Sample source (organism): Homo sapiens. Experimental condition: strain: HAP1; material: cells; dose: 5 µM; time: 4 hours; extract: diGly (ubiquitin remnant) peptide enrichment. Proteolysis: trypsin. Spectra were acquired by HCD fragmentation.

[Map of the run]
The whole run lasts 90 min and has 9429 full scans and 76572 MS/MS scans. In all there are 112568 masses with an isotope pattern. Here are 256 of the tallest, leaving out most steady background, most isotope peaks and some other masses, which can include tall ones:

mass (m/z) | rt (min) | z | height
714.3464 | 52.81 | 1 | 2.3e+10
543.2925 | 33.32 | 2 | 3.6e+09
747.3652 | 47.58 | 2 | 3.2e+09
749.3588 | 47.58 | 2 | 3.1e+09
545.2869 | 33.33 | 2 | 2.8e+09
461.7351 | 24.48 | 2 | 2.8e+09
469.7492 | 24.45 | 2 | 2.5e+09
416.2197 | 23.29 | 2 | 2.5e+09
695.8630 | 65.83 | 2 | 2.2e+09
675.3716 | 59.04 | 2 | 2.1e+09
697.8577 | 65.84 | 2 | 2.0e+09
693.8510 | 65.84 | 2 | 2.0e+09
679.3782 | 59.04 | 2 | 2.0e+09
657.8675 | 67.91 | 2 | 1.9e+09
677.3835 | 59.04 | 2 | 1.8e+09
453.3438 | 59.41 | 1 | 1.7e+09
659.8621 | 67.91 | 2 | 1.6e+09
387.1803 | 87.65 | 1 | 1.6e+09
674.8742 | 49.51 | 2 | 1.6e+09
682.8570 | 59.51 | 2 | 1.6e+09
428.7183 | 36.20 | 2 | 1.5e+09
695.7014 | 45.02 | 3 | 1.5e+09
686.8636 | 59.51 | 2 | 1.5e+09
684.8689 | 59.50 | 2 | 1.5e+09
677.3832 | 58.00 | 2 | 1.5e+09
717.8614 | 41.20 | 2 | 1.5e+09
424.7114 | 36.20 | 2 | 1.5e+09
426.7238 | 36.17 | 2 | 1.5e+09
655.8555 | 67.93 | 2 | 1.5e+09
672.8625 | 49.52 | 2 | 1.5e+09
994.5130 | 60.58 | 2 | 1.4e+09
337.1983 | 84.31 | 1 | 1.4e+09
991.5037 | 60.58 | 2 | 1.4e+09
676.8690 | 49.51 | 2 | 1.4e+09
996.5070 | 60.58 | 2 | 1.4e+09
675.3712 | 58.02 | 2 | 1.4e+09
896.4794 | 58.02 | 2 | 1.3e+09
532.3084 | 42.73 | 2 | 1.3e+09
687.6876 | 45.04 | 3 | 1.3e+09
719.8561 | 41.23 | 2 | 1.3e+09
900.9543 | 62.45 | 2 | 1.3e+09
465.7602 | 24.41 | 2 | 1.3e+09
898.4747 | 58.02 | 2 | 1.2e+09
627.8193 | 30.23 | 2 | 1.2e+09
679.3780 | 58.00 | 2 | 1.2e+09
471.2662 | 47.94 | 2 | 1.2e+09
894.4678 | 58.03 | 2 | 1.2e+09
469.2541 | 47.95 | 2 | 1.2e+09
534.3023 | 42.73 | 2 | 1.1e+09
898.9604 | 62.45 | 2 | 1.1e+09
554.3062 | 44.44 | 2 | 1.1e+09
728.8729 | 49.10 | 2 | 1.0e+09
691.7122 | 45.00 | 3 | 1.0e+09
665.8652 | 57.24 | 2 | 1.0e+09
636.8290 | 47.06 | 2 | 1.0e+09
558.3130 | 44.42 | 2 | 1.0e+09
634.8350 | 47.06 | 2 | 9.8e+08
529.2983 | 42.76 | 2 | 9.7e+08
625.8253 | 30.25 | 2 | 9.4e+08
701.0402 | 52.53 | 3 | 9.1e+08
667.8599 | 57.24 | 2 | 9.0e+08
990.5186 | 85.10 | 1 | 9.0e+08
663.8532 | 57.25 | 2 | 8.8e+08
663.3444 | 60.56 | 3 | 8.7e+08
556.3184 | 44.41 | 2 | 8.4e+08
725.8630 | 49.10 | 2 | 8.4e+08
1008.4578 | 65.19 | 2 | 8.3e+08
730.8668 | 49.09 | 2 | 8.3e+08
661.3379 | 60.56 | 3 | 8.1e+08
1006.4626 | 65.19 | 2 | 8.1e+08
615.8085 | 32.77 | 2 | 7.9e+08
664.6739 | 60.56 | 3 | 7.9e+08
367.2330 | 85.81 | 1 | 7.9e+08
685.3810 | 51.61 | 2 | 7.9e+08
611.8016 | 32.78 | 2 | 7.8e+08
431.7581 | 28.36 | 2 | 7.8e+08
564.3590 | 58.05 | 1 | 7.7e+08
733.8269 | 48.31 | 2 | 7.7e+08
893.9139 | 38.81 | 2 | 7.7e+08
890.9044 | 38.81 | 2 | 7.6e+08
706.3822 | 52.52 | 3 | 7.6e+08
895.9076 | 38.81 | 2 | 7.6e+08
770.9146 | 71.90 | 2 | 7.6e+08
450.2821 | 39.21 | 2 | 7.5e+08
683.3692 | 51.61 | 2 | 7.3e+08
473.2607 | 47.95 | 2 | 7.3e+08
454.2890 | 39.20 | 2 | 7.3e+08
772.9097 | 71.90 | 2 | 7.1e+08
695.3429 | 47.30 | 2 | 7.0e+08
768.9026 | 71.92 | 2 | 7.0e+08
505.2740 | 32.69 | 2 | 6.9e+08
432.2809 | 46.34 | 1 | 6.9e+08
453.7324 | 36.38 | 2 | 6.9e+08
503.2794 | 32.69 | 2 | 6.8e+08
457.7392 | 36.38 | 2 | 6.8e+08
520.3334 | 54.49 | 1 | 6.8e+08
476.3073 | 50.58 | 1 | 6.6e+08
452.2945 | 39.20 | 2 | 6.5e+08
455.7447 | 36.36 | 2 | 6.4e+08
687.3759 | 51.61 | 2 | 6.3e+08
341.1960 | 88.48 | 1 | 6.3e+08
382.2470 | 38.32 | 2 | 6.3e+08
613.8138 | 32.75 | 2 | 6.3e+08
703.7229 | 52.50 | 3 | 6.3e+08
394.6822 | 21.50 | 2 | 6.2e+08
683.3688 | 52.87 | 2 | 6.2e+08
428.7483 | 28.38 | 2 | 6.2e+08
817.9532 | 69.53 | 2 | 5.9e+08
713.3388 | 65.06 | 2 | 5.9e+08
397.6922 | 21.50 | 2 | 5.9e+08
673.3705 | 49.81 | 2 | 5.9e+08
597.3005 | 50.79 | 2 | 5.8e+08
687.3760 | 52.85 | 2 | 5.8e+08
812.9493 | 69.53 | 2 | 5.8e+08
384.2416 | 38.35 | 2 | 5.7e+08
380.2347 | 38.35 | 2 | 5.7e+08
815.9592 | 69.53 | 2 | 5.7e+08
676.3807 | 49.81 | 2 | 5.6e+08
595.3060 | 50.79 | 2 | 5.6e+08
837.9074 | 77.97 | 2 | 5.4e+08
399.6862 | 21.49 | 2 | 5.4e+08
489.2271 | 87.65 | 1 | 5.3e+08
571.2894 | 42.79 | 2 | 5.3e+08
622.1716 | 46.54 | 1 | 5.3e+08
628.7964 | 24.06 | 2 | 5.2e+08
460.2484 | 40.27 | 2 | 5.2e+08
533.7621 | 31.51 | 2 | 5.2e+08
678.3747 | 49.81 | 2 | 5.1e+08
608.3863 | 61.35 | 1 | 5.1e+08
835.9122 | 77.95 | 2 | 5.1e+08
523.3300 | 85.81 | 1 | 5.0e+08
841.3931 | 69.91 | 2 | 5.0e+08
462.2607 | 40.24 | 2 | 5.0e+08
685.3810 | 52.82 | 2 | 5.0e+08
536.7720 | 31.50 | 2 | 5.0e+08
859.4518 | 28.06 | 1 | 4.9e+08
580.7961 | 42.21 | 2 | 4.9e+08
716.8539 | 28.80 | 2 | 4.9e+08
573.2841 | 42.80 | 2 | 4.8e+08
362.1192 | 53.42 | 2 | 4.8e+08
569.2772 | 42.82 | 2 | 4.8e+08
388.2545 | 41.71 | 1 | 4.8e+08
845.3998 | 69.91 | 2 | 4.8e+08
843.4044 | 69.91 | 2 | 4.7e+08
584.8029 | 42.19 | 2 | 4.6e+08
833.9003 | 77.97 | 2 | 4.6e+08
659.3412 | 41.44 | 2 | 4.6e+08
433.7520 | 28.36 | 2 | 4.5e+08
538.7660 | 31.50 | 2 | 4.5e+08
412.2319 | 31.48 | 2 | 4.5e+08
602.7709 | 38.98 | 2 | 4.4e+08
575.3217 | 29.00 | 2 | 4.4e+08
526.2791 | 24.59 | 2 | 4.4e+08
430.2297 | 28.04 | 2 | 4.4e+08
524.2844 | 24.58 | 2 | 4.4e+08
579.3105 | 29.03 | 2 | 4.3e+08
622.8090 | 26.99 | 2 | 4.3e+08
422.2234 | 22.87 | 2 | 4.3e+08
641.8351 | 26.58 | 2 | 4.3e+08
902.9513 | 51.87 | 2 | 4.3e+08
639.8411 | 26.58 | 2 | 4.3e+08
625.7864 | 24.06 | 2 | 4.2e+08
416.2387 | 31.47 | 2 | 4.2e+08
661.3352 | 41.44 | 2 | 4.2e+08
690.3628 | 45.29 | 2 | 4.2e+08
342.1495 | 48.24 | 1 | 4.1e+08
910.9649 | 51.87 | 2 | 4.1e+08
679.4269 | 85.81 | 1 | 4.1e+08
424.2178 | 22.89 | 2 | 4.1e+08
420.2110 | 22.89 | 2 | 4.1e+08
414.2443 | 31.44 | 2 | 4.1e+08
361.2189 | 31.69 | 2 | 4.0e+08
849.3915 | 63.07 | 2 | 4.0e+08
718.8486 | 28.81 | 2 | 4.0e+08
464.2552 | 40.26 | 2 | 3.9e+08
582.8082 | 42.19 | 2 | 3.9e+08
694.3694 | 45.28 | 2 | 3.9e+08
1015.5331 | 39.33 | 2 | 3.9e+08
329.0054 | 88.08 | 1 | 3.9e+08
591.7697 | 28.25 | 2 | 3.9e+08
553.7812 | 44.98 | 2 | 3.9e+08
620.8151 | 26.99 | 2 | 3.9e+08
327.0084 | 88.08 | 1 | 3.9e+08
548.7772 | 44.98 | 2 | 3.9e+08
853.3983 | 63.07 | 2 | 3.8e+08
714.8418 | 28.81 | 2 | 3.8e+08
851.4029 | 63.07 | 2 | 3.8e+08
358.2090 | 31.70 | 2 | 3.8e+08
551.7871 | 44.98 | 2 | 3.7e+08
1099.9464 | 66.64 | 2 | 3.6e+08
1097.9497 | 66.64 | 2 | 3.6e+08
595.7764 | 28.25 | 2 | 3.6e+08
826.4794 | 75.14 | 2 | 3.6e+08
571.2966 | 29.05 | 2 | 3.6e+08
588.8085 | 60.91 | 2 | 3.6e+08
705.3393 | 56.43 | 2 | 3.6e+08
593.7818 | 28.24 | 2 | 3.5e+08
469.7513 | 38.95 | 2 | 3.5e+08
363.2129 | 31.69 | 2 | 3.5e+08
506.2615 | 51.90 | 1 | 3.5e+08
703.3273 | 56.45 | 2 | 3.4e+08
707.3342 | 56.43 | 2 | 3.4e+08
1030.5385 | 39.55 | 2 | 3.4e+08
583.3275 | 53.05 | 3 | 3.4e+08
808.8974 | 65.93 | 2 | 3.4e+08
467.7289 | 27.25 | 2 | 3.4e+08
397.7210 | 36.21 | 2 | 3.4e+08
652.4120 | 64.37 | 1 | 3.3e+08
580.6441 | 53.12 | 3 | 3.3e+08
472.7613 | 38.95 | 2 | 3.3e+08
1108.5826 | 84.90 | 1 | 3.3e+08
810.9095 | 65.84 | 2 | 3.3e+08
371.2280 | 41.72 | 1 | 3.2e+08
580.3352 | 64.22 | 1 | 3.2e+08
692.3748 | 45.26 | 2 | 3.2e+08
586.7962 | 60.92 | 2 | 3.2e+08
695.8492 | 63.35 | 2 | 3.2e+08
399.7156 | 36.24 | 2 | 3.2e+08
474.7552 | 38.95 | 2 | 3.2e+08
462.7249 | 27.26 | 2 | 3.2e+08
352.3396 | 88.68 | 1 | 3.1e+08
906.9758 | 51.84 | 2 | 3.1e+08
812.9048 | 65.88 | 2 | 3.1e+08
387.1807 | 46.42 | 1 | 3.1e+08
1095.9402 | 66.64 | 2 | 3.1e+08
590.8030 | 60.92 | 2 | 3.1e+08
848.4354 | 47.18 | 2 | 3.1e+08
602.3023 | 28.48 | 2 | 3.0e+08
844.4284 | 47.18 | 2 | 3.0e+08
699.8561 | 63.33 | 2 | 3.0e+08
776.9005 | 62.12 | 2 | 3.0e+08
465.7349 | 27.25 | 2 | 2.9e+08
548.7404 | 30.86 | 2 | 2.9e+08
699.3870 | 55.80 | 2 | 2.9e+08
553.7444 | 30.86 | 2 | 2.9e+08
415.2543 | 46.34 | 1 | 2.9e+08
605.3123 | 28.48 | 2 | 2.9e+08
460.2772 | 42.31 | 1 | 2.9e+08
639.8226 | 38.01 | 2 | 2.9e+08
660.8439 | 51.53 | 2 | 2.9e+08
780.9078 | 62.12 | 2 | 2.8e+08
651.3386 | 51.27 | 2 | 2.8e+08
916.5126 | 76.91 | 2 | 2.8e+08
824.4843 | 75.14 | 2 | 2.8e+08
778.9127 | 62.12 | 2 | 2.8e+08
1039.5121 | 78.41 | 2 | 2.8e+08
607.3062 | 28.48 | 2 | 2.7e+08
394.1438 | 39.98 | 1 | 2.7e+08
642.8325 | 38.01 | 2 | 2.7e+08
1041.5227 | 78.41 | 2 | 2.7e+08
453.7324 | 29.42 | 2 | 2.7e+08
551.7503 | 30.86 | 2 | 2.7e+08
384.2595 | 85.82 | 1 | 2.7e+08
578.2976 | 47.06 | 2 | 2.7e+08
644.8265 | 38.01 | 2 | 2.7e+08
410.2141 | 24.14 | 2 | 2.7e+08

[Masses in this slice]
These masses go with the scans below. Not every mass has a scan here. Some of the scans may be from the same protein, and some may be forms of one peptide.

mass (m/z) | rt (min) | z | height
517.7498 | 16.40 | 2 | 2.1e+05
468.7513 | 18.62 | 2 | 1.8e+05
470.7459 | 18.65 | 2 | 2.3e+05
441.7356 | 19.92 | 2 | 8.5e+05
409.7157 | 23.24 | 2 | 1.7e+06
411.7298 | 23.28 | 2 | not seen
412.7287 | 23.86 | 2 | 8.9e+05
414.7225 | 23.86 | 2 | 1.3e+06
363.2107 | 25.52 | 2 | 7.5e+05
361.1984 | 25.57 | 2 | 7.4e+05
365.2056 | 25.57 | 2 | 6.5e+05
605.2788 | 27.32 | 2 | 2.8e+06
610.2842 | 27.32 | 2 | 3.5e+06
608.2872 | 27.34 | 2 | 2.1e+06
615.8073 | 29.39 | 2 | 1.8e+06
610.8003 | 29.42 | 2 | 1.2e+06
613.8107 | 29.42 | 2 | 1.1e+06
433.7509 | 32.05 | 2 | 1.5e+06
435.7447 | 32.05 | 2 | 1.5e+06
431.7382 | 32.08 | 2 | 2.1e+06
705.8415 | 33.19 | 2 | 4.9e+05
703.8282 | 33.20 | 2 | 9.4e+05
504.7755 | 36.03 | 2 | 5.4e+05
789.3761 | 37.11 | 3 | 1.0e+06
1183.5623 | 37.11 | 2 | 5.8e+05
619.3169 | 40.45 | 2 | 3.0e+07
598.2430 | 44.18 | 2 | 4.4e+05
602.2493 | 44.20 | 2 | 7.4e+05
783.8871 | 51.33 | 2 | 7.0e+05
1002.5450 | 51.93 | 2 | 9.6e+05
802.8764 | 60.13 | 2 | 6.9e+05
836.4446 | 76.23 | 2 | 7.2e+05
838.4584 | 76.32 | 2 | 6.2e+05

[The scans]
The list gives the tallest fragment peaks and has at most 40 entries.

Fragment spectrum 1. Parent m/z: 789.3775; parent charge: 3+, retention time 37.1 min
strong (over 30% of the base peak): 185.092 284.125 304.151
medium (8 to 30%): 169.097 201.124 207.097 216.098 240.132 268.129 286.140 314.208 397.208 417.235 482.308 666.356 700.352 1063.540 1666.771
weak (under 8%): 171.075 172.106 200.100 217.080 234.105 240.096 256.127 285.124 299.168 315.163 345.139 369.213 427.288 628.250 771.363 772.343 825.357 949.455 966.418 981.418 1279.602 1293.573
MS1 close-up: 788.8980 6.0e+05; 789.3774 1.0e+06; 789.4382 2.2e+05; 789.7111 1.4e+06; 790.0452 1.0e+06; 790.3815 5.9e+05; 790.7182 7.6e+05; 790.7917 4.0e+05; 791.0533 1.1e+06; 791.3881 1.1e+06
Ranked matches:
1. APAPSK(+114.04)PGESQESQGTPGELPST 0.90
Peak labels: 304.151 is y3, 284.125 is internal-PGE, 397.208 is internal-PGEL, 169.097 is b2, 207.097 is y2, 666.356 is b6, 240.132 is b3, 1666.771 is b16, 417.235 is y4, 700.352 is y7, 286.140 is y3-H2O, 345.139 is internal-ESQ, 256.127 is internal-APS

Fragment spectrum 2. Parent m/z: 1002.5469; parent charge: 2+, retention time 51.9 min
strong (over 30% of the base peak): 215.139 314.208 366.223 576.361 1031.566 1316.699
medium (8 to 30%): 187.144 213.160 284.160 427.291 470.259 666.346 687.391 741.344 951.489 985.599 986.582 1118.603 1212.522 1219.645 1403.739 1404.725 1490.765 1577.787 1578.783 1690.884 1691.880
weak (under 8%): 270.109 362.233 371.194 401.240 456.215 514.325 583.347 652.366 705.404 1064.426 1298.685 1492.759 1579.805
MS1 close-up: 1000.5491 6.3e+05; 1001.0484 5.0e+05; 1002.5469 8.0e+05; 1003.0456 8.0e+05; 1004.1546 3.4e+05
Ranked matches:
1. TLVLSSSPTSPTQEPLPGGK(+8.01) 0.99
Peak labels: 366.223 is y4, 215.139 is b2, 1316.699 is y13, 314.208 is b3, 576.361 is y6, 1031.566 is y10, 1578.783 is y16 iso1, 187.144 is a2, 1403.739 is y14, 1577.787 is y16, 1490.765 is y15, 1118.603 is y11, 427.291 is b4, 666.346 is internal-PTQEPL, 687.391 is y7-H2O, 1691.880 is y17 iso1, 1219.645 is y12, 1690.884 is y17, 213.160 is internal-LV, 514.325 is b5, 583.347 is b6-H2O, 705.404 is y7, 1298.685 is y13-H2O

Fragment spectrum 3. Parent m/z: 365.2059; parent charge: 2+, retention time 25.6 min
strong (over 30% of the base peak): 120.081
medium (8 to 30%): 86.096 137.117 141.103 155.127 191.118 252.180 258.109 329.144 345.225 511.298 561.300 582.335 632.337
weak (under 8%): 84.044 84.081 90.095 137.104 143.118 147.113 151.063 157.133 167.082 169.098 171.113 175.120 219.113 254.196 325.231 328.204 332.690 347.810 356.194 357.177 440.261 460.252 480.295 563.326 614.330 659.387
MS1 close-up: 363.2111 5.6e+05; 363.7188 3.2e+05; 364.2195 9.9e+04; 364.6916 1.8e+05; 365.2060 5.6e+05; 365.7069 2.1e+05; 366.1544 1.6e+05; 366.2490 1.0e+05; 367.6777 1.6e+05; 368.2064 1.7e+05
Ranked matches:
1. FAADAVK(+8.01) 0.99
Peak labels: 120.081 is immonium F, 191.118 is a2, 582.335 is y6, 511.298 is y5, 258.109 is internal-AAD, 155.127 is y1, 137.117 is y1-H2O, 329.144 is internal-AADA, 219.113 is b2, 325.231 is y3, 254.196 is y2, 143.118 is internal-AV-CO, 440.261 is y4, 357.177 is internal-ADAV, 171.113 is internal-AV

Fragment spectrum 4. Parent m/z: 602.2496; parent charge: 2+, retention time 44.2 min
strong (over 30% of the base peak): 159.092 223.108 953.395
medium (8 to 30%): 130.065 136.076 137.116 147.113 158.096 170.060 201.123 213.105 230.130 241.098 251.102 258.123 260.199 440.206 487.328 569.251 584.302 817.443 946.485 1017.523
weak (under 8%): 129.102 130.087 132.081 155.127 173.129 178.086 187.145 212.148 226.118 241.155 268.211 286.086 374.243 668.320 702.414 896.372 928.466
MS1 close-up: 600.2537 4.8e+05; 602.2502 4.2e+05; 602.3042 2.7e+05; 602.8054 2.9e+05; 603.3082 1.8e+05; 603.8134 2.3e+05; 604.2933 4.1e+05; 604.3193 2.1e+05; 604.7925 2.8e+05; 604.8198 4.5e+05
Ranked matches:
1. SYGC[+125.0477]VEC[+125.0477]GK[+8.0142] 0.90
Peak labels: 223.108 is a2, 953.395 is y7, 136.076 is immonium Y, 440.206 is y3, 251.102 is b2, 569.251 is y4, 137.116 is y1-H2O, 155.127 is y1, 668.320 is y5, 286.086 is internal-GC[+125.0477], 896.372 is y6, 212.148 is y2

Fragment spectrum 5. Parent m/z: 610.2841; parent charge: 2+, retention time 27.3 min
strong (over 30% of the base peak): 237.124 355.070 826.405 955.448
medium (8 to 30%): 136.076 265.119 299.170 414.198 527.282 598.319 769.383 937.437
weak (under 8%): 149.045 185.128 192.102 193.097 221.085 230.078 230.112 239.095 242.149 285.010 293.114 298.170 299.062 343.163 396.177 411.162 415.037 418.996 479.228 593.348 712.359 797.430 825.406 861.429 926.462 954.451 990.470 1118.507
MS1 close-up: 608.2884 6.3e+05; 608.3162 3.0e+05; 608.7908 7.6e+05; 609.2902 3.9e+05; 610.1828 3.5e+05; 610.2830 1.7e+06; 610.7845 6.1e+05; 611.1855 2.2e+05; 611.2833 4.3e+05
Ranked matches:
1. TYEGGNALDGGR(+10.01) 0.99
Peak labels: 237.124 is a2, 955.448 is y10, 826.405 is y9, 299.170 is y3, 265.119 is b2, 136.076 is immonium Y, 414.198 is y4, 937.437 is y10-H2O, 598.319 is y6, 527.282 is y5, 769.383 is y8, 712.359 is y7, 343.163 is internal-LDGG, 293.114 is internal-YE, 230.078 is internal-DGG, 185.128 is y1, 1118.507 is y11, 242.149 is y2

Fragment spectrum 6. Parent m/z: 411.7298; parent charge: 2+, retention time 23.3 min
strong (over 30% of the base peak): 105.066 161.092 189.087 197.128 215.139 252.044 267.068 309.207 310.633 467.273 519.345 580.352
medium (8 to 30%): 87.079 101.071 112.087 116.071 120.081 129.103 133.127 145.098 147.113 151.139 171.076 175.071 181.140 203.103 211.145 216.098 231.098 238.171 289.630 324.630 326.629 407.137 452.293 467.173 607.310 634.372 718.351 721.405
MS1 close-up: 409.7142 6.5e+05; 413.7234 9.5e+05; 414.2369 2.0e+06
Ranked matches:
1. TSDPLASK(+4.03) 0.99
Peak labels: 519.345 is y5, 161.092 is a2, 309.207 is y3, 189.087 is b2, 171.076 is b2-H2O, 634.372 is y6, 238.171 is y2, 151.139 is y1, 721.405 is y7, 133.127 is y1-H2O

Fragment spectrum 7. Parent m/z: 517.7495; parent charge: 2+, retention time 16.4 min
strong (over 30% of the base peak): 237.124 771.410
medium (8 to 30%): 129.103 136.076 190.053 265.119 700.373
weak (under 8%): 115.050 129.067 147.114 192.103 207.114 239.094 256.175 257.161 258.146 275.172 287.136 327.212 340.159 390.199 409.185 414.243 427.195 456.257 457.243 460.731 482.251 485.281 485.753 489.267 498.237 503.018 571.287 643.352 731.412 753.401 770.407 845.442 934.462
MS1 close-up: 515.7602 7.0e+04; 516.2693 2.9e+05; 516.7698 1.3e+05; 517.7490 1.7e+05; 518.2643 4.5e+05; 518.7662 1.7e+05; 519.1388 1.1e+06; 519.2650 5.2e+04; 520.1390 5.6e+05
Ranked matches:
1. (+42.01)-M(+15.99)NK(+114.04)VDQK 0.99
Peak labels: 190.053 is b1, 129.103 is y1-H2O, 489.267 is y4, 258.146 is y2-NH3, 845.442 is y6, 275.172 is y2, 390.199 is y3, 147.114 is y1, 257.161 is y2-H2O, 485.753 is precursor-CH4SO(2+), 731.412 is y5

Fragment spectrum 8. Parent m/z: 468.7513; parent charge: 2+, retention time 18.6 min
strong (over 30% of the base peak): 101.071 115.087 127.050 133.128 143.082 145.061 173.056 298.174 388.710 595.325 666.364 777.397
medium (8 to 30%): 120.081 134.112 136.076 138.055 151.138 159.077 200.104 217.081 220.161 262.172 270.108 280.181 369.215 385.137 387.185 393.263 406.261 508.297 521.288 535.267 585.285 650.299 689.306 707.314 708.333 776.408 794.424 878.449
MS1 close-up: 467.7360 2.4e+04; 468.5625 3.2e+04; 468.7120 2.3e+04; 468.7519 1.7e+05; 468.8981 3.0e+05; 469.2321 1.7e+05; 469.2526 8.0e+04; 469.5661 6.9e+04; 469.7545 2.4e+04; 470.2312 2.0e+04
Ranked matches:
1. AAQASDLEK(+4.03) 0.99
Peak labels: 133.128 is y1-H2O, 101.071 is immonium Q, 115.087 is a2, 666.364 is y6, 143.082 is b2, 777.397 is y7-NH3, 388.710 is y7-H2O(2+), 595.325 is y5, 151.138 is y1, 794.424 is y7, 134.112 is y1-NH3, 776.408 is y7-H2O, 393.263 is y3, 387.185 is internal-ASDL, 280.181 is y2, 262.172 is y2-H2O, 508.297 is y4

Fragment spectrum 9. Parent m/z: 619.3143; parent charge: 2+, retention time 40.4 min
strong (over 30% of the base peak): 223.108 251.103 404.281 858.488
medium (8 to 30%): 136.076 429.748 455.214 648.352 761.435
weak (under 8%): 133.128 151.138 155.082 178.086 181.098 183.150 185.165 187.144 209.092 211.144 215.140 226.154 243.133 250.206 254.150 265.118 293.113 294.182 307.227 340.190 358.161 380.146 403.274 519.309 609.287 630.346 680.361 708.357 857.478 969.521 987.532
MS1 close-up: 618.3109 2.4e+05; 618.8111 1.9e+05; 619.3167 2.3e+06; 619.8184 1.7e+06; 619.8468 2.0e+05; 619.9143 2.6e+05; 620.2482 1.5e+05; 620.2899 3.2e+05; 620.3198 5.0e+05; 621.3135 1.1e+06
Ranked matches:
1. SYEPLEDPGVK(+4.03) 0.99
Peak labels: 223.108 is a2, 404.281 is y4, 858.488 is y8, 251.103 is b2, 455.214 is internal-PLED, 429.748 is y8(2+), 761.435 is y7, 648.352 is y6, 136.076 is immonium Y, 183.150 is internal-PL-CO, 987.532 is y9, 519.309 is y5, 254.150 is internal-PGV, 211.144 is internal-PL, 969.521 is y9-H2O, 380.146 is b3, 151.138 is y1, 155.082 is internal-PG, 293.113 is internal-YE, 609.287 is internal-PLEDPG, 243.133 is internal-LE, 358.161 is internal-LED, 215.140 is internal-LE-CO, 307.227 is y3, 630.346 is y6-H2O, 133.128 is y1-H2O, 250.206 is y2, 265.118 is internal-YE-CO

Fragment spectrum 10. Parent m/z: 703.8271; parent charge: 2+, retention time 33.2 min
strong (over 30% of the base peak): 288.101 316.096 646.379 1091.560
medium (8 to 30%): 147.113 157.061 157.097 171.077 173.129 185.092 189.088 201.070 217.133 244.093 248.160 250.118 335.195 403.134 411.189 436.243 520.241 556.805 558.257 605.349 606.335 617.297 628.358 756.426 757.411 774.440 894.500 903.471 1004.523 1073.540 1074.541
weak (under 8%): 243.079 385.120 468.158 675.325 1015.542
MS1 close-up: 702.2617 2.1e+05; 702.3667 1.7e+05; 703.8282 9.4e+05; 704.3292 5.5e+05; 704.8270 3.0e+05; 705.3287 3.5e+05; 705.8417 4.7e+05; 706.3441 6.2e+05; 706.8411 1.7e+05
Ranked matches:
1. SC[+125.0477]STEQPLTSTK 0.90
Peak labels: 288.101 is a2, 646.379 is y6, 1091.560 is y10, 316.096 is b2, 436.243 is y4, 757.411 is y7-NH3, 1004.523 is y9, 335.195 is y3, 903.471 is y8, 774.440 is y7, 171.077 is internal-ST-H2O, 248.160 is y2, 628.358 is y6-H2O, 147.113 is y1, 756.426 is y7-H2O, 189.088 is internal-ST, 1074.541 is y10-NH3, 403.134 is b3, 1073.540 is y10-H2O, 385.120 is b3-H2O

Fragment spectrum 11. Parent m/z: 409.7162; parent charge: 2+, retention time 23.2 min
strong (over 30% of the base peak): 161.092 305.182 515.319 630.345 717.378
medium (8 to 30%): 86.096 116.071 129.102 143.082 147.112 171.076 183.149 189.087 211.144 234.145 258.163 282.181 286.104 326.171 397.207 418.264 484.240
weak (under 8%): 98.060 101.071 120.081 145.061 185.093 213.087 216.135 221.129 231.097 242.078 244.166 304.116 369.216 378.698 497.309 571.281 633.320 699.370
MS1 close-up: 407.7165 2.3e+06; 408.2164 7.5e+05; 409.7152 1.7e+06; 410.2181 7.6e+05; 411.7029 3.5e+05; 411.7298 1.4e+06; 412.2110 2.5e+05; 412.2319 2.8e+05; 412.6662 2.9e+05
Compared with scan 6, this peptide measures about 4.03 Da lighter. Recurring here: that scan's b2. Moved by the same mass: scan 6's y1 to 147.112, y2 to 234.145, y3 to 305.182, y5 to 515.319, y6 to 630.345.
Ranked matches:
1. TSDPLASK 0.99
Peak labels: 515.319 is y5, 161.092 is a2, 305.182 is y3, 630.345 is y6, 717.378 is y7, 189.087 is b2, 234.145 is y2, 86.096 is immonium L/I, 171.076 is b2-H2O, 258.163 is y5(2+), 286.104 is b3-H2O, 129.102 is y1-H2O, 211.144 is internal-PL, 282.181 is internal-PLA, 418.264 is y4, 183.149 is internal-PL-CO, 326.171 is internal-DPL, 147.112 is y1, 397.207 is internal-DPLA, 497.309 is y5-H2O, 369.216 is internal-PLAS, 213.087 is internal-DP, 304.116 is b3, 699.370 is y7-H2O, 185.093 is internal-DP-CO, 216.135 is y2-H2O

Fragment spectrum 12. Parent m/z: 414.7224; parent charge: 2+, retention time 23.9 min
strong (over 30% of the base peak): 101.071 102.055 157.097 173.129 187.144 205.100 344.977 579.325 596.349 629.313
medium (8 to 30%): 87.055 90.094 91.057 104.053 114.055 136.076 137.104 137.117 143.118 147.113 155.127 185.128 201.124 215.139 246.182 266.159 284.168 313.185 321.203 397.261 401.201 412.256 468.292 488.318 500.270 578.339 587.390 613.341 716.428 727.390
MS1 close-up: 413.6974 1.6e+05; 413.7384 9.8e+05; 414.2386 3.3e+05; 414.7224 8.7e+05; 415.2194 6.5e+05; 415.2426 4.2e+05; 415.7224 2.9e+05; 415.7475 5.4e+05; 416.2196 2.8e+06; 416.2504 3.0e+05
Ranked matches:
1. TMQALEK(+8.01) 0.99
Peak labels: 205.100 is a2, 102.055 is immonium E, 101.071 is immonium Q, 596.349 is y5, 579.325 is y5-NH3, 155.127 is y1, 468.292 is y4, 284.168 is y2, 578.339 is y5-H2O, 266.159 is y2-H2O, 727.390 is y6, 104.053 is immonium M, 137.117 is y1-H2O, 313.185 is internal-QAL

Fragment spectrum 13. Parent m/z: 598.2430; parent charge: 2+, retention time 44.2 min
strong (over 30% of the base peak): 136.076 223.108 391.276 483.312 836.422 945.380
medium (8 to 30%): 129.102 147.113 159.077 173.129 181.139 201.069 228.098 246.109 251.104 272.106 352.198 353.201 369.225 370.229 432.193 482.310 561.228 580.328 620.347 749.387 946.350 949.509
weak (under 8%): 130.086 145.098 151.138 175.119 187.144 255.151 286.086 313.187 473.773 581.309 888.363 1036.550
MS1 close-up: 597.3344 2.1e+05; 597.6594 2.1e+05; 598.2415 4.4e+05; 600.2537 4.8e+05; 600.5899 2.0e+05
Compared with scan 4, this peptide measures about 8.01 Da lighter. Recurring here: scan 4's b2. Shifted by that mass: scan 4's y1 to 147.113, y3 to 432.193, y6 to 888.363, y7 to 945.380.
Ranked matches:
1. SYGC[+125.0477]VEC[+125.0477]GK 0.90
Peak labels: 223.108 is a2, 945.380 is y7, 136.076 is immonium Y, 432.193 is y3, 129.102 is y1-H2O, 251.104 is b2, 147.113 is y1, 888.363 is y6, 130.086 is y1-NH3

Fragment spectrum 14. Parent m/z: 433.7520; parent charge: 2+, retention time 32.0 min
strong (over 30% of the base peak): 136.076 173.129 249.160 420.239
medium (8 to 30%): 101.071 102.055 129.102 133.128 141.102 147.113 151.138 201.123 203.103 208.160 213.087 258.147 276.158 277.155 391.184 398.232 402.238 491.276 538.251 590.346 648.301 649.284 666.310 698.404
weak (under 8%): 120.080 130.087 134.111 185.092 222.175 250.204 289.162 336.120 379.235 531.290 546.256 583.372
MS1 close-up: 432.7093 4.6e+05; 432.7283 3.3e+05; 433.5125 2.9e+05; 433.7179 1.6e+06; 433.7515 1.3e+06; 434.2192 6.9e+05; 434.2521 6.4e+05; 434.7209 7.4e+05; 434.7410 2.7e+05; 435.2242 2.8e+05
Ranked matches:
1. YLVAPDGK(+4.03) 0.99
Peak labels: 136.076 is immonium Y, 249.160 is a2, 420.239 is y4, 590.346 is y6, 491.276 is y5, 277.155 is b2, 208.160 is y2, 151.138 is y1, 133.128 is y1-H2O, 134.111 is y1-NH3

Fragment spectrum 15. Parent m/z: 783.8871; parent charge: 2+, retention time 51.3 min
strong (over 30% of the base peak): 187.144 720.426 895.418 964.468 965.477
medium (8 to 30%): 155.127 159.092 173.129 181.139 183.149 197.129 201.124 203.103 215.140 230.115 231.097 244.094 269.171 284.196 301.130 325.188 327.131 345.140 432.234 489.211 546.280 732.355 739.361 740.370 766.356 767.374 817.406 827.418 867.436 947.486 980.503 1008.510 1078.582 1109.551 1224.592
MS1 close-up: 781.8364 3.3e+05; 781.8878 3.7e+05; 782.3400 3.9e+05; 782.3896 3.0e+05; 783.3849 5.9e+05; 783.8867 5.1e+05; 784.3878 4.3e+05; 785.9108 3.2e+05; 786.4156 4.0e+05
Ranked matches:
1. ITQDTLYWNNYK(+8.01) 0.99
Peak labels: 187.144 is a2, 895.418 is y6, 732.355 is y5, 159.092 is immonium W, 546.280 is y4, 345.140 is internal-TQD, 215.140 is b2, 1224.592 is y9, 325.188 is b3-H2O, 197.129 is b2-H2O, 1109.551 is y8, 155.127 is y1, 327.131 is internal-TQD-H2O, 1008.510 is y7, 432.234 is y3, 817.406 is b7-H2O

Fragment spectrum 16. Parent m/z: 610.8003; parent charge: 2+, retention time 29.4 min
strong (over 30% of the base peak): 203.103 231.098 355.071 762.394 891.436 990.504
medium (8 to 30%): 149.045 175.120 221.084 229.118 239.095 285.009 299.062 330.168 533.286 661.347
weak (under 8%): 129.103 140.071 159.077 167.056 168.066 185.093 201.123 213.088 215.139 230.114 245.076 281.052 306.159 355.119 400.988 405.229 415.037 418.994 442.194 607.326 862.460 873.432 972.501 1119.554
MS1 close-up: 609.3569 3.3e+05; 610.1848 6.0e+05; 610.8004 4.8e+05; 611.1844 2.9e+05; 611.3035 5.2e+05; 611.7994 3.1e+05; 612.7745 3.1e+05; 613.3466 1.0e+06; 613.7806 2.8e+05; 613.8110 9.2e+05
Ranked matches:
1. TEVETQQVMR 0.99
Peak labels: 231.098 is b2, 203.103 is a2, 891.436 is y7, 990.504 is y8, 762.394 is y6, 533.286 is y4, 661.347 is y5, 330.168 is b3, 175.120 is y1, 229.118 is internal-EV, 201.123 is internal-EV-CO, 306.159 is y2, 405.229 is y3, 873.432 is y7-H2O, 972.501 is y8-H2O, 213.088 is b2-H2O, 230.114 is internal-TQ, 1119.554 is y9

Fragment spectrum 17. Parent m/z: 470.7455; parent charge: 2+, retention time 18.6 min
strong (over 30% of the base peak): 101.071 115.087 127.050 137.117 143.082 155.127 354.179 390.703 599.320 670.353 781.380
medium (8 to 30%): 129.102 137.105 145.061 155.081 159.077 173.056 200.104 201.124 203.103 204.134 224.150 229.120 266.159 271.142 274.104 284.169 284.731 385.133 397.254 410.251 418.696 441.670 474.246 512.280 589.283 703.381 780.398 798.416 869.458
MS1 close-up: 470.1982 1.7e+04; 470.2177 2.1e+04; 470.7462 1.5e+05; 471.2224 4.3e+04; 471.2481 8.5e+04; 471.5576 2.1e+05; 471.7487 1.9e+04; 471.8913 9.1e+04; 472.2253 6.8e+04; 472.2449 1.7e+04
Against scan 8, the neutral mass is about 3.99 Da heavier. The peaks in common include scan 8's b2. Shifted by that mass: that scan's y1 to 155.127, y2 to 284.169, y3 to 397.254, y4 to 512.280, y5 to 599.320.
Ranked matches:
1. AAQASDLEK(+8.01) 0.99
Peak labels: 670.353 is y6, 115.087 is a2, 101.071 is immonium Q, 143.082 is b2, 599.320 is y5, 137.117 is y1-H2O, 390.703 is y7-H2O(2+), 155.127 is y1, 781.380 is y7-NH3, 798.416 is y7, 397.254 is y3, 200.104 is internal-AQ, 271.142 is b3, 284.169 is y2, 512.280 is y4, 274.104 is internal-ASD, 201.124 is internal-DL-CO, 869.458 is y8, 266.159 is y2-H2O, 780.398 is y7-H2O, 229.120 is internal-DL, 159.077 is internal-AS

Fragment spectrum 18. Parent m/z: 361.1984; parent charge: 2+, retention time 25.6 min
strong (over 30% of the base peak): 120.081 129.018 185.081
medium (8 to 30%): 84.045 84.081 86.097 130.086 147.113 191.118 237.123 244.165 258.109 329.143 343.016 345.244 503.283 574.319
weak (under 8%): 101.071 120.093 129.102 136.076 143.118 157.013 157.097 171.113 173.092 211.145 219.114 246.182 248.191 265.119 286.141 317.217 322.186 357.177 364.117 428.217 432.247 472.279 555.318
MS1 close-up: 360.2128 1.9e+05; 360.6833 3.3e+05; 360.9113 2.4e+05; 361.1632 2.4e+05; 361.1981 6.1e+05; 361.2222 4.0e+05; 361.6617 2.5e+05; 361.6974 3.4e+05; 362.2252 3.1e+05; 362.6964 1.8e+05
Relative to scan 3, the neutral mass is about 8.01 Da lighter. Recurring here: that scan's b2. Shifted by that mass: that scan's y1 to 147.113, y2 to 246.182, y3 to 317.217, y4 to 432.247, y5 to 503.283.
Ranked matches:
1. FAADAVK 0.99
Peak labels: 120.081 is immonium F, 574.319 is y6, 191.118 is a2, 503.283 is y5, 258.109 is internal-AAD, 147.113 is y1, 130.086 is y1-NH3, 84.081 is immonium K-NH3, 317.217 is y3, 219.114 is b2, 129.102 is y1-H2O, 246.182 is y2, 357.177 is internal-ADAV, 286.141 is internal-DAV, 432.247 is y4

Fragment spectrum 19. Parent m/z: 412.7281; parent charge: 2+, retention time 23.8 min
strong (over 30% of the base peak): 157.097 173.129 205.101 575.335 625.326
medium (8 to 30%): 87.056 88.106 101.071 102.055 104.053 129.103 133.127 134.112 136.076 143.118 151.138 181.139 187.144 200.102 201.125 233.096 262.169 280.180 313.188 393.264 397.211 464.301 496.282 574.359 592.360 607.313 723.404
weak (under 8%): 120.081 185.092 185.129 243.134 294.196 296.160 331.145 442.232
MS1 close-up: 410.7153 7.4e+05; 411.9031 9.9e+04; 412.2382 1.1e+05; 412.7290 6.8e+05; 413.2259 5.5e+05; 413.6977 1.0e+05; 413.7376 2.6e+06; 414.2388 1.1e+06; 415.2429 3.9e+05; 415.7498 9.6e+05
Relative to scan 12, this peptide measures about 3.99 Da lighter. Moved by the same mass: scan 12's y1 to 151.138, y2 to 280.180, y4 to 464.301, y5 to 592.360, y6 to 723.404.
Ranked matches:
1. TMQALEK(+4.03) 0.99
Peak labels: 205.101 is a2, 575.335 is y5-NH3, 592.360 is y5, 101.071 is immonium Q, 464.301 is y4, 151.138 is y1, 133.127 is y1-H2O, 104.053 is immonium M, 723.404 is y6, 102.055 is immonium E, 393.264 is y3, 280.180 is y2, 262.169 is y2-H2O, 313.188 is internal-QAL, 134.112 is y1-NH3, 233.096 is b2, 442.232 is internal-QALE, 331.145 is internal-MQA

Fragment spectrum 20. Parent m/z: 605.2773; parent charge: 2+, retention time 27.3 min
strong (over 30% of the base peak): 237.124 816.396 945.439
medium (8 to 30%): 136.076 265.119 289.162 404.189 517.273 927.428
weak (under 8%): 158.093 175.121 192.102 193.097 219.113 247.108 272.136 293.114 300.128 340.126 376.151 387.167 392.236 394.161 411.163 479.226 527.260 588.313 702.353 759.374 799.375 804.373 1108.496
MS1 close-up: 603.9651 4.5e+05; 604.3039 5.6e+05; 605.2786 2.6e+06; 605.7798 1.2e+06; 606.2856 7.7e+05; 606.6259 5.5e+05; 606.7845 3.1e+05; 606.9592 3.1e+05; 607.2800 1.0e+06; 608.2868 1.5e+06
Relative to scan 5, the neutral mass is about 10.01 Da lighter. The peaks in common include that scan's b2. Moved by the same mass: scan 5's y3 to 289.162, y4 to 404.189, y5 to 517.273, y6 to 588.313, y7 to 702.353.
Ranked matches:
1. TYEGGNALDGGR 0.99
Peak labels: 237.124 is a2, 945.439 is y10, 816.396 is y9, 289.162 is y3, 265.119 is b2, 136.076 is immonium Y, 517.273 is y5, 404.189 is y4, 927.428 is y10-H2O, 588.313 is y6, 759.374 is y8, 702.353 is y7, 293.114 is internal-YE, 175.121 is y1, 799.375 is y9-NH3, 394.161 is b3, 1108.496 is y11, 158.093 is y1-NH3, 247.108 is b2-H2O, 300.128 is internal-GGNA, 387.167 is y4-NH3, 376.151 is b3-H2O, 272.136 is y3-NH3

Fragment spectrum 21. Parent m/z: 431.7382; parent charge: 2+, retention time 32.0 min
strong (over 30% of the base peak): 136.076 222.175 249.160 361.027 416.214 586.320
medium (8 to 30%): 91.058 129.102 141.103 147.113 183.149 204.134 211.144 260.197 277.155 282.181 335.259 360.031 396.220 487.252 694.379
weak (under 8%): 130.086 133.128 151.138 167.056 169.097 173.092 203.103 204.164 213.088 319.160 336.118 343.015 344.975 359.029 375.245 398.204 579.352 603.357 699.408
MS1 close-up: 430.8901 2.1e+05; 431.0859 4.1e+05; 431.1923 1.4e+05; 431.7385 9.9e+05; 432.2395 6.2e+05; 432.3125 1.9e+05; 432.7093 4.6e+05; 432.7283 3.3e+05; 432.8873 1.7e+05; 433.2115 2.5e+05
Relative to scan 14, the neutral mass is about 4.03 Da lighter. Shared peaks include that scan's b2. Shifted by that mass: that scan's y1 to 147.113, y2 to 204.134, y4 to 416.214, y5 to 487.252, y6 to 586.320.
Ranked matches:
1. YLVAPDGK 0.98
Peak labels: 136.076 is immonium Y, 249.160 is a2, 416.214 is y4, 586.320 is y6, 204.134 is y2, 487.252 is y5, 277.155 is b2, 147.113 is y1, 129.102 is y1-H2O, 141.103 is internal-AP-CO, 398.204 is y4-H2O, 213.088 is internal-PD, 130.086 is y1-NH3, 699.408 is y7, 169.097 is internal-AP, 319.160 is y3

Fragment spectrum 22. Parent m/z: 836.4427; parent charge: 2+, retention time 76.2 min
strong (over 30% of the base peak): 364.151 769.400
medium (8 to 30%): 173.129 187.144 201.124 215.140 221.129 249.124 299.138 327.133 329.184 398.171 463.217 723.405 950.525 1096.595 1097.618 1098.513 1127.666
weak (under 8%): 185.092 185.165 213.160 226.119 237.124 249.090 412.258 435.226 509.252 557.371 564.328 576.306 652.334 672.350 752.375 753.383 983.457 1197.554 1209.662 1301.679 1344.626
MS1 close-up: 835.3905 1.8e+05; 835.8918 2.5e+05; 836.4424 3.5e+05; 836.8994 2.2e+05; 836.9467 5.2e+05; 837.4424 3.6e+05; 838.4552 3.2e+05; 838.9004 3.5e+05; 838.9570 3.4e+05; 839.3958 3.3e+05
Ranked matches:
1. TFDVIVIDPPWQNK 0.90
Peak labels: 769.400 is y6, 364.151 is b3, 463.217 is b4, 221.129 is a2, 1096.595 is y9, 249.124 is b2, 435.226 is a4, 672.350 is y5, 752.375 is y6-NH3, 576.306 is b5, 1209.662 is y10, 509.252 is internal-PPWQ, 213.160 is internal-VI, 185.165 is internal-VI-CO

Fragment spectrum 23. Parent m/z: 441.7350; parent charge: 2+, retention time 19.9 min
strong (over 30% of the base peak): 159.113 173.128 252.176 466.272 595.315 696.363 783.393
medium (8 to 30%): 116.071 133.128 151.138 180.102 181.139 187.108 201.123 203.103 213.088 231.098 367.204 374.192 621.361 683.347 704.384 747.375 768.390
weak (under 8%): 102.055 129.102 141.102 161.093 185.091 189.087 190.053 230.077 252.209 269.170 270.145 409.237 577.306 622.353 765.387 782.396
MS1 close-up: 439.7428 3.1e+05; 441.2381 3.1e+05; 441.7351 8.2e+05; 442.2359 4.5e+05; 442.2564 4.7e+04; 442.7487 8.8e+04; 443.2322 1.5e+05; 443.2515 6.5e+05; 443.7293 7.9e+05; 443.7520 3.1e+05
Ranked matches:
1. VSTEVDAR(+6.02) 0.99
Peak labels: 252.176 is y2, 783.393 is y7, 696.363 is y6, 595.315 is y5, 466.272 is y4, 159.113 is a2, 187.108 is b2, 367.204 is y3, 231.098 is internal-TE, 203.103 is internal-TE-CO, 181.139 is y1, 213.088 is internal-TE-H2O, 189.087 is internal-ST, 161.093 is internal-ST-CO, 102.055 is immonium E, 765.387 is y7-H2O, 270.145 is b3-H2O, 577.306 is y5-H2O

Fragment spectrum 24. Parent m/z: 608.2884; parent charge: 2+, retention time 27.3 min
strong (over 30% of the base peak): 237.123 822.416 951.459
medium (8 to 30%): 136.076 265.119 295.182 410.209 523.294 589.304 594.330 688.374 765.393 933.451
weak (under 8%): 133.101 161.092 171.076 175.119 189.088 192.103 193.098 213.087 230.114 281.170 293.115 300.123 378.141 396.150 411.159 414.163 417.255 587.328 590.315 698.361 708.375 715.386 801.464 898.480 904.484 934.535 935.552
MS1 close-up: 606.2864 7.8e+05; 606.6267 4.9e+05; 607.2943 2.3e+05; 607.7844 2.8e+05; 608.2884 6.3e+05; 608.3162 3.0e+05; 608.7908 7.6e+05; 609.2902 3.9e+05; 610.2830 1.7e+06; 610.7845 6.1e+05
Compared with scan 20, this peptide measures about 6.02 Da heavier. Recurring here: scan 20's b2. Shifted by that mass: that scan's y3 to 295.182, y4 to 410.209, y5 to 523.294, y6 to 594.330, y7 to 708.375.
Ranked matches:
1. TYEGGNALDGGR(+6.02) 0.99
Peak labels: 237.123 is a2, 951.459 is y10, 822.416 is y9, 295.182 is y3, 265.119 is b2, 136.076 is immonium Y, 410.209 is y4, 523.294 is y5, 933.451 is y10-H2O, 765.393 is y8, 594.330 is y6, 708.375 is y7, 293.115 is internal-YE

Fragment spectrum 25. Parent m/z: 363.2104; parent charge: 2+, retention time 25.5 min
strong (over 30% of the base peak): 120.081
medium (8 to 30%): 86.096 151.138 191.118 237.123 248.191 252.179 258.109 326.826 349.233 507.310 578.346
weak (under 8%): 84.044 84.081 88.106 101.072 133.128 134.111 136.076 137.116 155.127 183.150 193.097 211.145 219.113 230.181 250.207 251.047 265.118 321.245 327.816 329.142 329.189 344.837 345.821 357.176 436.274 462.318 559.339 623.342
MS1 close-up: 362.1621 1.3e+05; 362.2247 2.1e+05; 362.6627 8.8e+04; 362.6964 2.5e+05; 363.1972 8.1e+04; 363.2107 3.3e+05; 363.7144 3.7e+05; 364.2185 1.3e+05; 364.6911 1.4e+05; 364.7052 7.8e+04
Relative to scan 18, the neutral mass is about 4.02 Da heavier. Shared peaks include scan 18's b2. Moved by the same mass: scan 18's y1 to 151.138, y2 to 250.207, y3 to 321.245, y4 to 436.274, y5 to 507.310.
Ranked matches:
1. FAADAVK(+4.03) 0.99
Peak labels: 120.081 is immonium F, 191.118 is a2, 578.346 is y6, 507.310 is y5, 258.109 is internal-AAD, 151.138 is y1, 219.113 is b2, 321.245 is y3, 133.128 is y1-H2O, 250.207 is y2, 134.111 is y1-NH3, 357.176 is internal-ADAV, 436.274 is y4

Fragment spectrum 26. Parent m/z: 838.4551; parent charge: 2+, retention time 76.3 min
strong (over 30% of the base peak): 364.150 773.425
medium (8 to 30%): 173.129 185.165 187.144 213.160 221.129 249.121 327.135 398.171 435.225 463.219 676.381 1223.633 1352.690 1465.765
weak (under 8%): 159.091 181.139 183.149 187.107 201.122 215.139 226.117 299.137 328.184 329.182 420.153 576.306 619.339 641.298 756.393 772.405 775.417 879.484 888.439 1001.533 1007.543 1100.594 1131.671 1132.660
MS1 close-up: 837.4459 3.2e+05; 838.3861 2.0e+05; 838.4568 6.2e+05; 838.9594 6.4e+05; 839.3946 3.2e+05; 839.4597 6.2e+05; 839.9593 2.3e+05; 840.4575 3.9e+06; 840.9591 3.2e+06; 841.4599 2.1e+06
Relative to scan 22, this peptide measures about 4.02 Da heavier. Shared peaks include that scan's b2, b3, b4 and b5. Shifted by that mass: scan 22's y5 to 676.381, y6 to 773.425.
Ranked matches:
1. TFDVIVIDPPWQNK(+4.03) 0.99
Peak labels: 773.425 is y6, 364.150 is b3, 221.129 is a2, 463.219 is b4, 185.165 is internal-VI-CO, 213.160 is internal-VI, 435.225 is a4, 249.121 is b2, 676.381 is y5, 756.393 is y6-NH3, 1100.594 is y9, 576.306 is b5, 888.439 is y7, 159.091 is immonium W, 328.184 is internal-DVI, 1001.533 is y8

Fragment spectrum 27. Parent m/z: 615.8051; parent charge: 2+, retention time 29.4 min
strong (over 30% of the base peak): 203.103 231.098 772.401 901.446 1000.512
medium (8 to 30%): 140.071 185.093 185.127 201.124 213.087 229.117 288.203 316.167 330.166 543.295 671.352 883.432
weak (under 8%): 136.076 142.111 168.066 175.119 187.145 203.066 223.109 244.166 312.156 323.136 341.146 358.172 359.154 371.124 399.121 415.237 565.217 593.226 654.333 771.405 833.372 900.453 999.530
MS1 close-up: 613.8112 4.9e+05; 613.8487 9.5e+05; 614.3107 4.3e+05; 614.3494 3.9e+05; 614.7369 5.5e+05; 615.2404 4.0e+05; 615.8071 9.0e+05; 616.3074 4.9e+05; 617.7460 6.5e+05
Against scan 16, the neutral mass is about 10.01 Da heavier. The peaks in common include that scan's b2 and b3. Moved by the same mass: that scan's y1 to 185.127, y2 to 316.167, y3 to 415.237, y4 to 543.295, y5 to 671.352.
Ranked matches:
1. TEVETQQVMR(+10.01) 0.99
Peak labels: 231.098 is b2, 901.446 is y7, 203.103 is a2, 1000.512 is y8, 772.401 is y6, 671.352 is y5, 543.295 is y4, 185.127 is y1, 201.124 is internal-EV-CO, 316.167 is y2, 330.166 is b3, 229.117 is internal-EV, 883.432 is y7-H2O, 213.087 is b2-H2O, 415.237 is y3, 341.146 is internal-ETQ-H2O, 358.172 is internal-TQQ, 312.156 is b3-H2O, 359.154 is internal-ETQ, 654.333 is y5-NH3

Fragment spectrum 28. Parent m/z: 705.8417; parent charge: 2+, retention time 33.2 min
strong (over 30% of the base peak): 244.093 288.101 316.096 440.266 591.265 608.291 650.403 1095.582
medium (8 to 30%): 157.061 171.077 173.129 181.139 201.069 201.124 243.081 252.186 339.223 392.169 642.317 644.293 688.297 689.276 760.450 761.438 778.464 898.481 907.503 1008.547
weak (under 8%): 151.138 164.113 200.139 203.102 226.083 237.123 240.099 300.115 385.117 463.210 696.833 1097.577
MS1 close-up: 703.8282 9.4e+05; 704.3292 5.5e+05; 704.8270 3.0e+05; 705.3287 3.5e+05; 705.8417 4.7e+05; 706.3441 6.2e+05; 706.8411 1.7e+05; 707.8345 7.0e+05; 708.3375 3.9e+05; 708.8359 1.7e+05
Compared with scan 10, the neutral mass is about 4.03 Da heavier. Shared peaks include that scan's b2. Shifted by that mass: that scan's y1 to 151.138, y2 to 252.186, y4 to 440.266, y6 to 650.403, y7 to 778.464.
Ranked matches:
1. SC[+125.0477]STEQPLTSTK[+4.0251] 0.90
Peak labels: 288.101 is a2, 650.403 is y6, 1095.582 is y10, 316.096 is b2, 440.266 is y4, 761.438 is y7-NH3, 907.503 is y8, 1008.547 is y9, 760.450 is y7-H2O, 778.464 is y7, 252.186 is y2, 385.117 is b3-H2O, 696.833 is precursor-H2O(2+), 151.138 is y1

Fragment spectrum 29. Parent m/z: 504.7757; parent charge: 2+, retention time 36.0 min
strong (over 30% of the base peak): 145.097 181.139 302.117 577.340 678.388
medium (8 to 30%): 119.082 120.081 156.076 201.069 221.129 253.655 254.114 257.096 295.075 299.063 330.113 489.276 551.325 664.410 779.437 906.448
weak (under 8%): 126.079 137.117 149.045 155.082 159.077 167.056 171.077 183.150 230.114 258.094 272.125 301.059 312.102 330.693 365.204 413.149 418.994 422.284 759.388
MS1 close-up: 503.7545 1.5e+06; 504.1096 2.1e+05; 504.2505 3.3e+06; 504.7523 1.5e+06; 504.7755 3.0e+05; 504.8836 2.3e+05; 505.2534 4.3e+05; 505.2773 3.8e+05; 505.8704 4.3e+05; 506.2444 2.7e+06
Ranked matches:
1. TQDLEGALR(+6.02) 0.99
Peak labels: 181.139 is y1, 779.437 is y7, 664.410 is y6, 551.325 is y5, 422.284 is y4, 230.114 is b2

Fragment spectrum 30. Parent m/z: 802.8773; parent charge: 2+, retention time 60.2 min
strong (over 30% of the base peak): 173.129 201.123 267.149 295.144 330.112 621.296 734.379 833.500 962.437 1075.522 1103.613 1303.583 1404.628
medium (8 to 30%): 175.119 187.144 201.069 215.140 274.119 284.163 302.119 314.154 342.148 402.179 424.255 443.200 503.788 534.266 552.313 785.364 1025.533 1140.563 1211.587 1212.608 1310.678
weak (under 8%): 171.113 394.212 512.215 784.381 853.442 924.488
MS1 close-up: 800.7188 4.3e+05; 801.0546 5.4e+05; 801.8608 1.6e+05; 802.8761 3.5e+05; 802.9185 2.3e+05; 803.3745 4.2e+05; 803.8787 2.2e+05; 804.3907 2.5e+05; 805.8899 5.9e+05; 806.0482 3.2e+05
Ranked matches:
1. TVTC[+125.0477]LC[+125.0477]LSSSGQR 0.90
Peak labels: 173.129 is a2, 962.437 is y8, 1404.628 is y11, 621.296 is y6, 1075.522 is y9, 201.123 is b2, 734.379 is y7, 1303.583 is y10, 330.112 is internal-TC[+125.0477], 302.119 is internal-TC[+125.0477]-CO, 534.266 is y5, 314.154 is internal-C[+125.0477]L-CO, 175.119 is y1, 284.163 is b3-H2O, 443.200 is internal-TC[+125.0477]L, 342.148 is internal-C[+125.0477]L, 512.215 is b4-H2O

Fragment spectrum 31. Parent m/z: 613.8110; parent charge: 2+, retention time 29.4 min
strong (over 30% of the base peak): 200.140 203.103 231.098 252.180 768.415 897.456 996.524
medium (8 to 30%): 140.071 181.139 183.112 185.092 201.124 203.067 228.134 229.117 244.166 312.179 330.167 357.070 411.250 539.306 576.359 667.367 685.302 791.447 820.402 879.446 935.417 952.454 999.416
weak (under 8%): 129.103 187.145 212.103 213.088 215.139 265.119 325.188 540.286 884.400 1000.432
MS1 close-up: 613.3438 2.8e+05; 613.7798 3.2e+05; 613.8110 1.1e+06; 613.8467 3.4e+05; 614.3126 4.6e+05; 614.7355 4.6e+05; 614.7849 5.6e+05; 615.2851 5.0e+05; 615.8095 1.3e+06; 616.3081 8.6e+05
Relative to scan 16, the neutral mass is about 6.02 Da heavier. Shared peaks include scan 16's b2 and b3. Moved by the same mass: scan 16's y1 to 181.139, y2 to 312.179, y3 to 411.250, y4 to 539.306, y5 to 667.367.
Ranked matches:
1. TEVETQQVMR(+6.02) 0.99
Peak labels: 231.098 is b2, 897.456 is y7, 996.524 is y8, 203.103 is a2, 768.415 is y6, 200.140 is internal-QV-CO, 667.367 is y5, 539.306 is y4, 181.139 is y1, 228.134 is internal-QV, 229.117 is internal-EV, 330.167 is b3, 201.124 is internal-EV-CO, 312.179 is y2, 879.446 is y7-H2O, 411.250 is y3, 213.088 is b2-H2O

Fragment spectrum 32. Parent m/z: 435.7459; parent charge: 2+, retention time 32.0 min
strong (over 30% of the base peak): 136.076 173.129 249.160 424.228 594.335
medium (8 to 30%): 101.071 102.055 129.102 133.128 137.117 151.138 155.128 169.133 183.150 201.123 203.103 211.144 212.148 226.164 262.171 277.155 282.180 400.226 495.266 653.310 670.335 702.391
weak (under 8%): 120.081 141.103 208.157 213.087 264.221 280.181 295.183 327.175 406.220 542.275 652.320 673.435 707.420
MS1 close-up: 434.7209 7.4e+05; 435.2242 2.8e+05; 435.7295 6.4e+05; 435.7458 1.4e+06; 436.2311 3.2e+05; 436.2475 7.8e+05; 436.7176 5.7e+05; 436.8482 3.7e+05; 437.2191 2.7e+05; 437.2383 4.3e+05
Compared with scan 21, this peptide measures about 8.02 Da heavier. Recurring here: scan 21's b2. Shifted by that mass: scan 21's y1 to 155.128, y2 to 212.148, y3 to 327.175, y4 to 424.228, y5 to 495.266.
Ranked matches:
1. YLVAPDGK(+8.01) 0.99
Peak labels: 136.076 is immonium Y, 249.160 is a2, 424.228 is y4, 594.335 is y6, 212.148 is y2, 495.266 is y5, 277.155 is b2, 155.128 is y1, 137.117 is y1-H2O, 327.175 is y3, 406.220 is y4-H2O, 707.420 is y7, 213.087 is internal-PD

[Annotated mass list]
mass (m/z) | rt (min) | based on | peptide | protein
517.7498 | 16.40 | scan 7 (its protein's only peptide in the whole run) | (+42.01)-M(+15.99)NK(+114.04)VDQK | ZNF33B (rests on one peptide)
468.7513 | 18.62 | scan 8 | AAQASDLEK(+4.03) | TALDO1
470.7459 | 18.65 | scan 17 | AAQASDLEK(+8.01) | TALDO1
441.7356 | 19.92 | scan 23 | VSTEVDAR(+6.02) | TALDO1
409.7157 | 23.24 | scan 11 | TSDPLASK | QSER1
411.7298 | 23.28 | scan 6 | TSDPLASK(+4.03) | QSER1
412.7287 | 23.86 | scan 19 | TMQALEK(+4.03) | QSER1 (or a close relative)
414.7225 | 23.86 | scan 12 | TMQALEK(+8.01) | QSER1 (or a close relative)
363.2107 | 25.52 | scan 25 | FAADAVK(+4.03) | TALDO1
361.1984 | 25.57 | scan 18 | FAADAVK | TALDO1
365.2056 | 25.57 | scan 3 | FAADAVK(+8.01) | TALDO1
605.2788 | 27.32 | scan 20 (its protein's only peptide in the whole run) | TYEGGNALDGGR | ZFP62 (rests on one peptide)
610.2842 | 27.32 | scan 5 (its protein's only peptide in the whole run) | TYEGGNALDGGR(+10.01) | ZFP62 (rests on one peptide)
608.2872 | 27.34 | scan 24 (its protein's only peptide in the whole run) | TYEGGNALDGGR(+6.02) | ZFP62 (rests on one peptide)
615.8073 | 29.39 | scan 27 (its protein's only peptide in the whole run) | TEVETQQVMR(+10.01) | AZI2 (rests on one peptide)
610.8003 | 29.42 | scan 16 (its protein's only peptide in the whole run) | TEVETQQVMR | AZI2 (rests on one peptide)
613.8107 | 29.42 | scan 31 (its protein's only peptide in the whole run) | TEVETQQVMR(+6.02) | AZI2 (rests on one peptide)
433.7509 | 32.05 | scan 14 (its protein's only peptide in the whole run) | YLVAPDGK(+4.03) | GPX7 (rests on one peptide)
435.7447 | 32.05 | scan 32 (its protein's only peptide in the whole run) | YLVAPDGK(+8.01) | GPX7 (rests on one peptide)
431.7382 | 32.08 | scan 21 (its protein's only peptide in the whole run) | YLVAPDGK | GPX7 (rests on one peptide)
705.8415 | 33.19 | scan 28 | SC[+125.0477]STEQPLTSTK[+4.0251] | QSER1
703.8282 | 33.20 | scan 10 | SC[+125.0477]STEQPLTSTK | QSER1
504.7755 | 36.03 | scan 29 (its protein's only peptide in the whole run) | TQDLEGALR(+6.02) | LZTS1 (rests on one peptide)
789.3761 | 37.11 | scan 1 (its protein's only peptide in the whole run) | APAPSK(+114.04)PGESQESQGTPGELPST | GPR157 (rests on one peptide)
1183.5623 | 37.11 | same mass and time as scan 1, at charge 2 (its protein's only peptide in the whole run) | APAPSK(+114.04)PGESQESQGTPGELPST | GPR157 (rests on one peptide)
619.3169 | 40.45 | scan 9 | SYEPLEDPGVK(+4.03) | TALDO1
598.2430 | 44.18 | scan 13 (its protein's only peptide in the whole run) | SYGC[+125.0477]VEC[+125.0477]GK | ZSCAN25 (rests on one peptide)
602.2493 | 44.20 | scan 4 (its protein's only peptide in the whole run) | SYGC[+125.0477]VEC[+125.0477]GK[+8.0142] | ZSCAN25 (rests on one peptide)
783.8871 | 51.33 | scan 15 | ITQDTLYWNNYK(+8.01) | UTP15
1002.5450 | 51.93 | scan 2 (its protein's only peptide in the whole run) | TLVLSSSPTSPTQEPLPGGK(+8.01) | RAB3IP (rests on one peptide)
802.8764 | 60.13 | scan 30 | TVTC[+125.0477]LC[+125.0477]LSSSGQR | UTP15
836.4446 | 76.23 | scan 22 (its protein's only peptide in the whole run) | TFDVIVIDPPWQNK | METTL4 (rests on one peptide)
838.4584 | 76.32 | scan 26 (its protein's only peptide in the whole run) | TFDVIVIDPPWQNK(+4.03) | METTL4 (rests on one peptide)

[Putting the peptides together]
- Scans 3, 8, 9, 17, 18, 23 and 25: 4 peptides of Transaldolase (TALDO1, P37837). These scans cover residues 103-110, 205-215, 278-286 and 315-321 of its 337 residues.
- Scans 6, 10, 11, 12, 19 and 28: 3 peptides of Glutamine and serine-rich protein 1 (QSER1, Q2KHR3). These scans cover residues 282-293, 1467-1474 and 1565-1571 of its 1735 residues. 1 of the peptides could also come from a close relative.
- Scans 15 and 30: 2 peptides of U3 small nucleolar RNA-associated protein 15 homolog (UTP15, Q8TED0). These scans cover residues 19-30 and 250-262 of its 518 residues.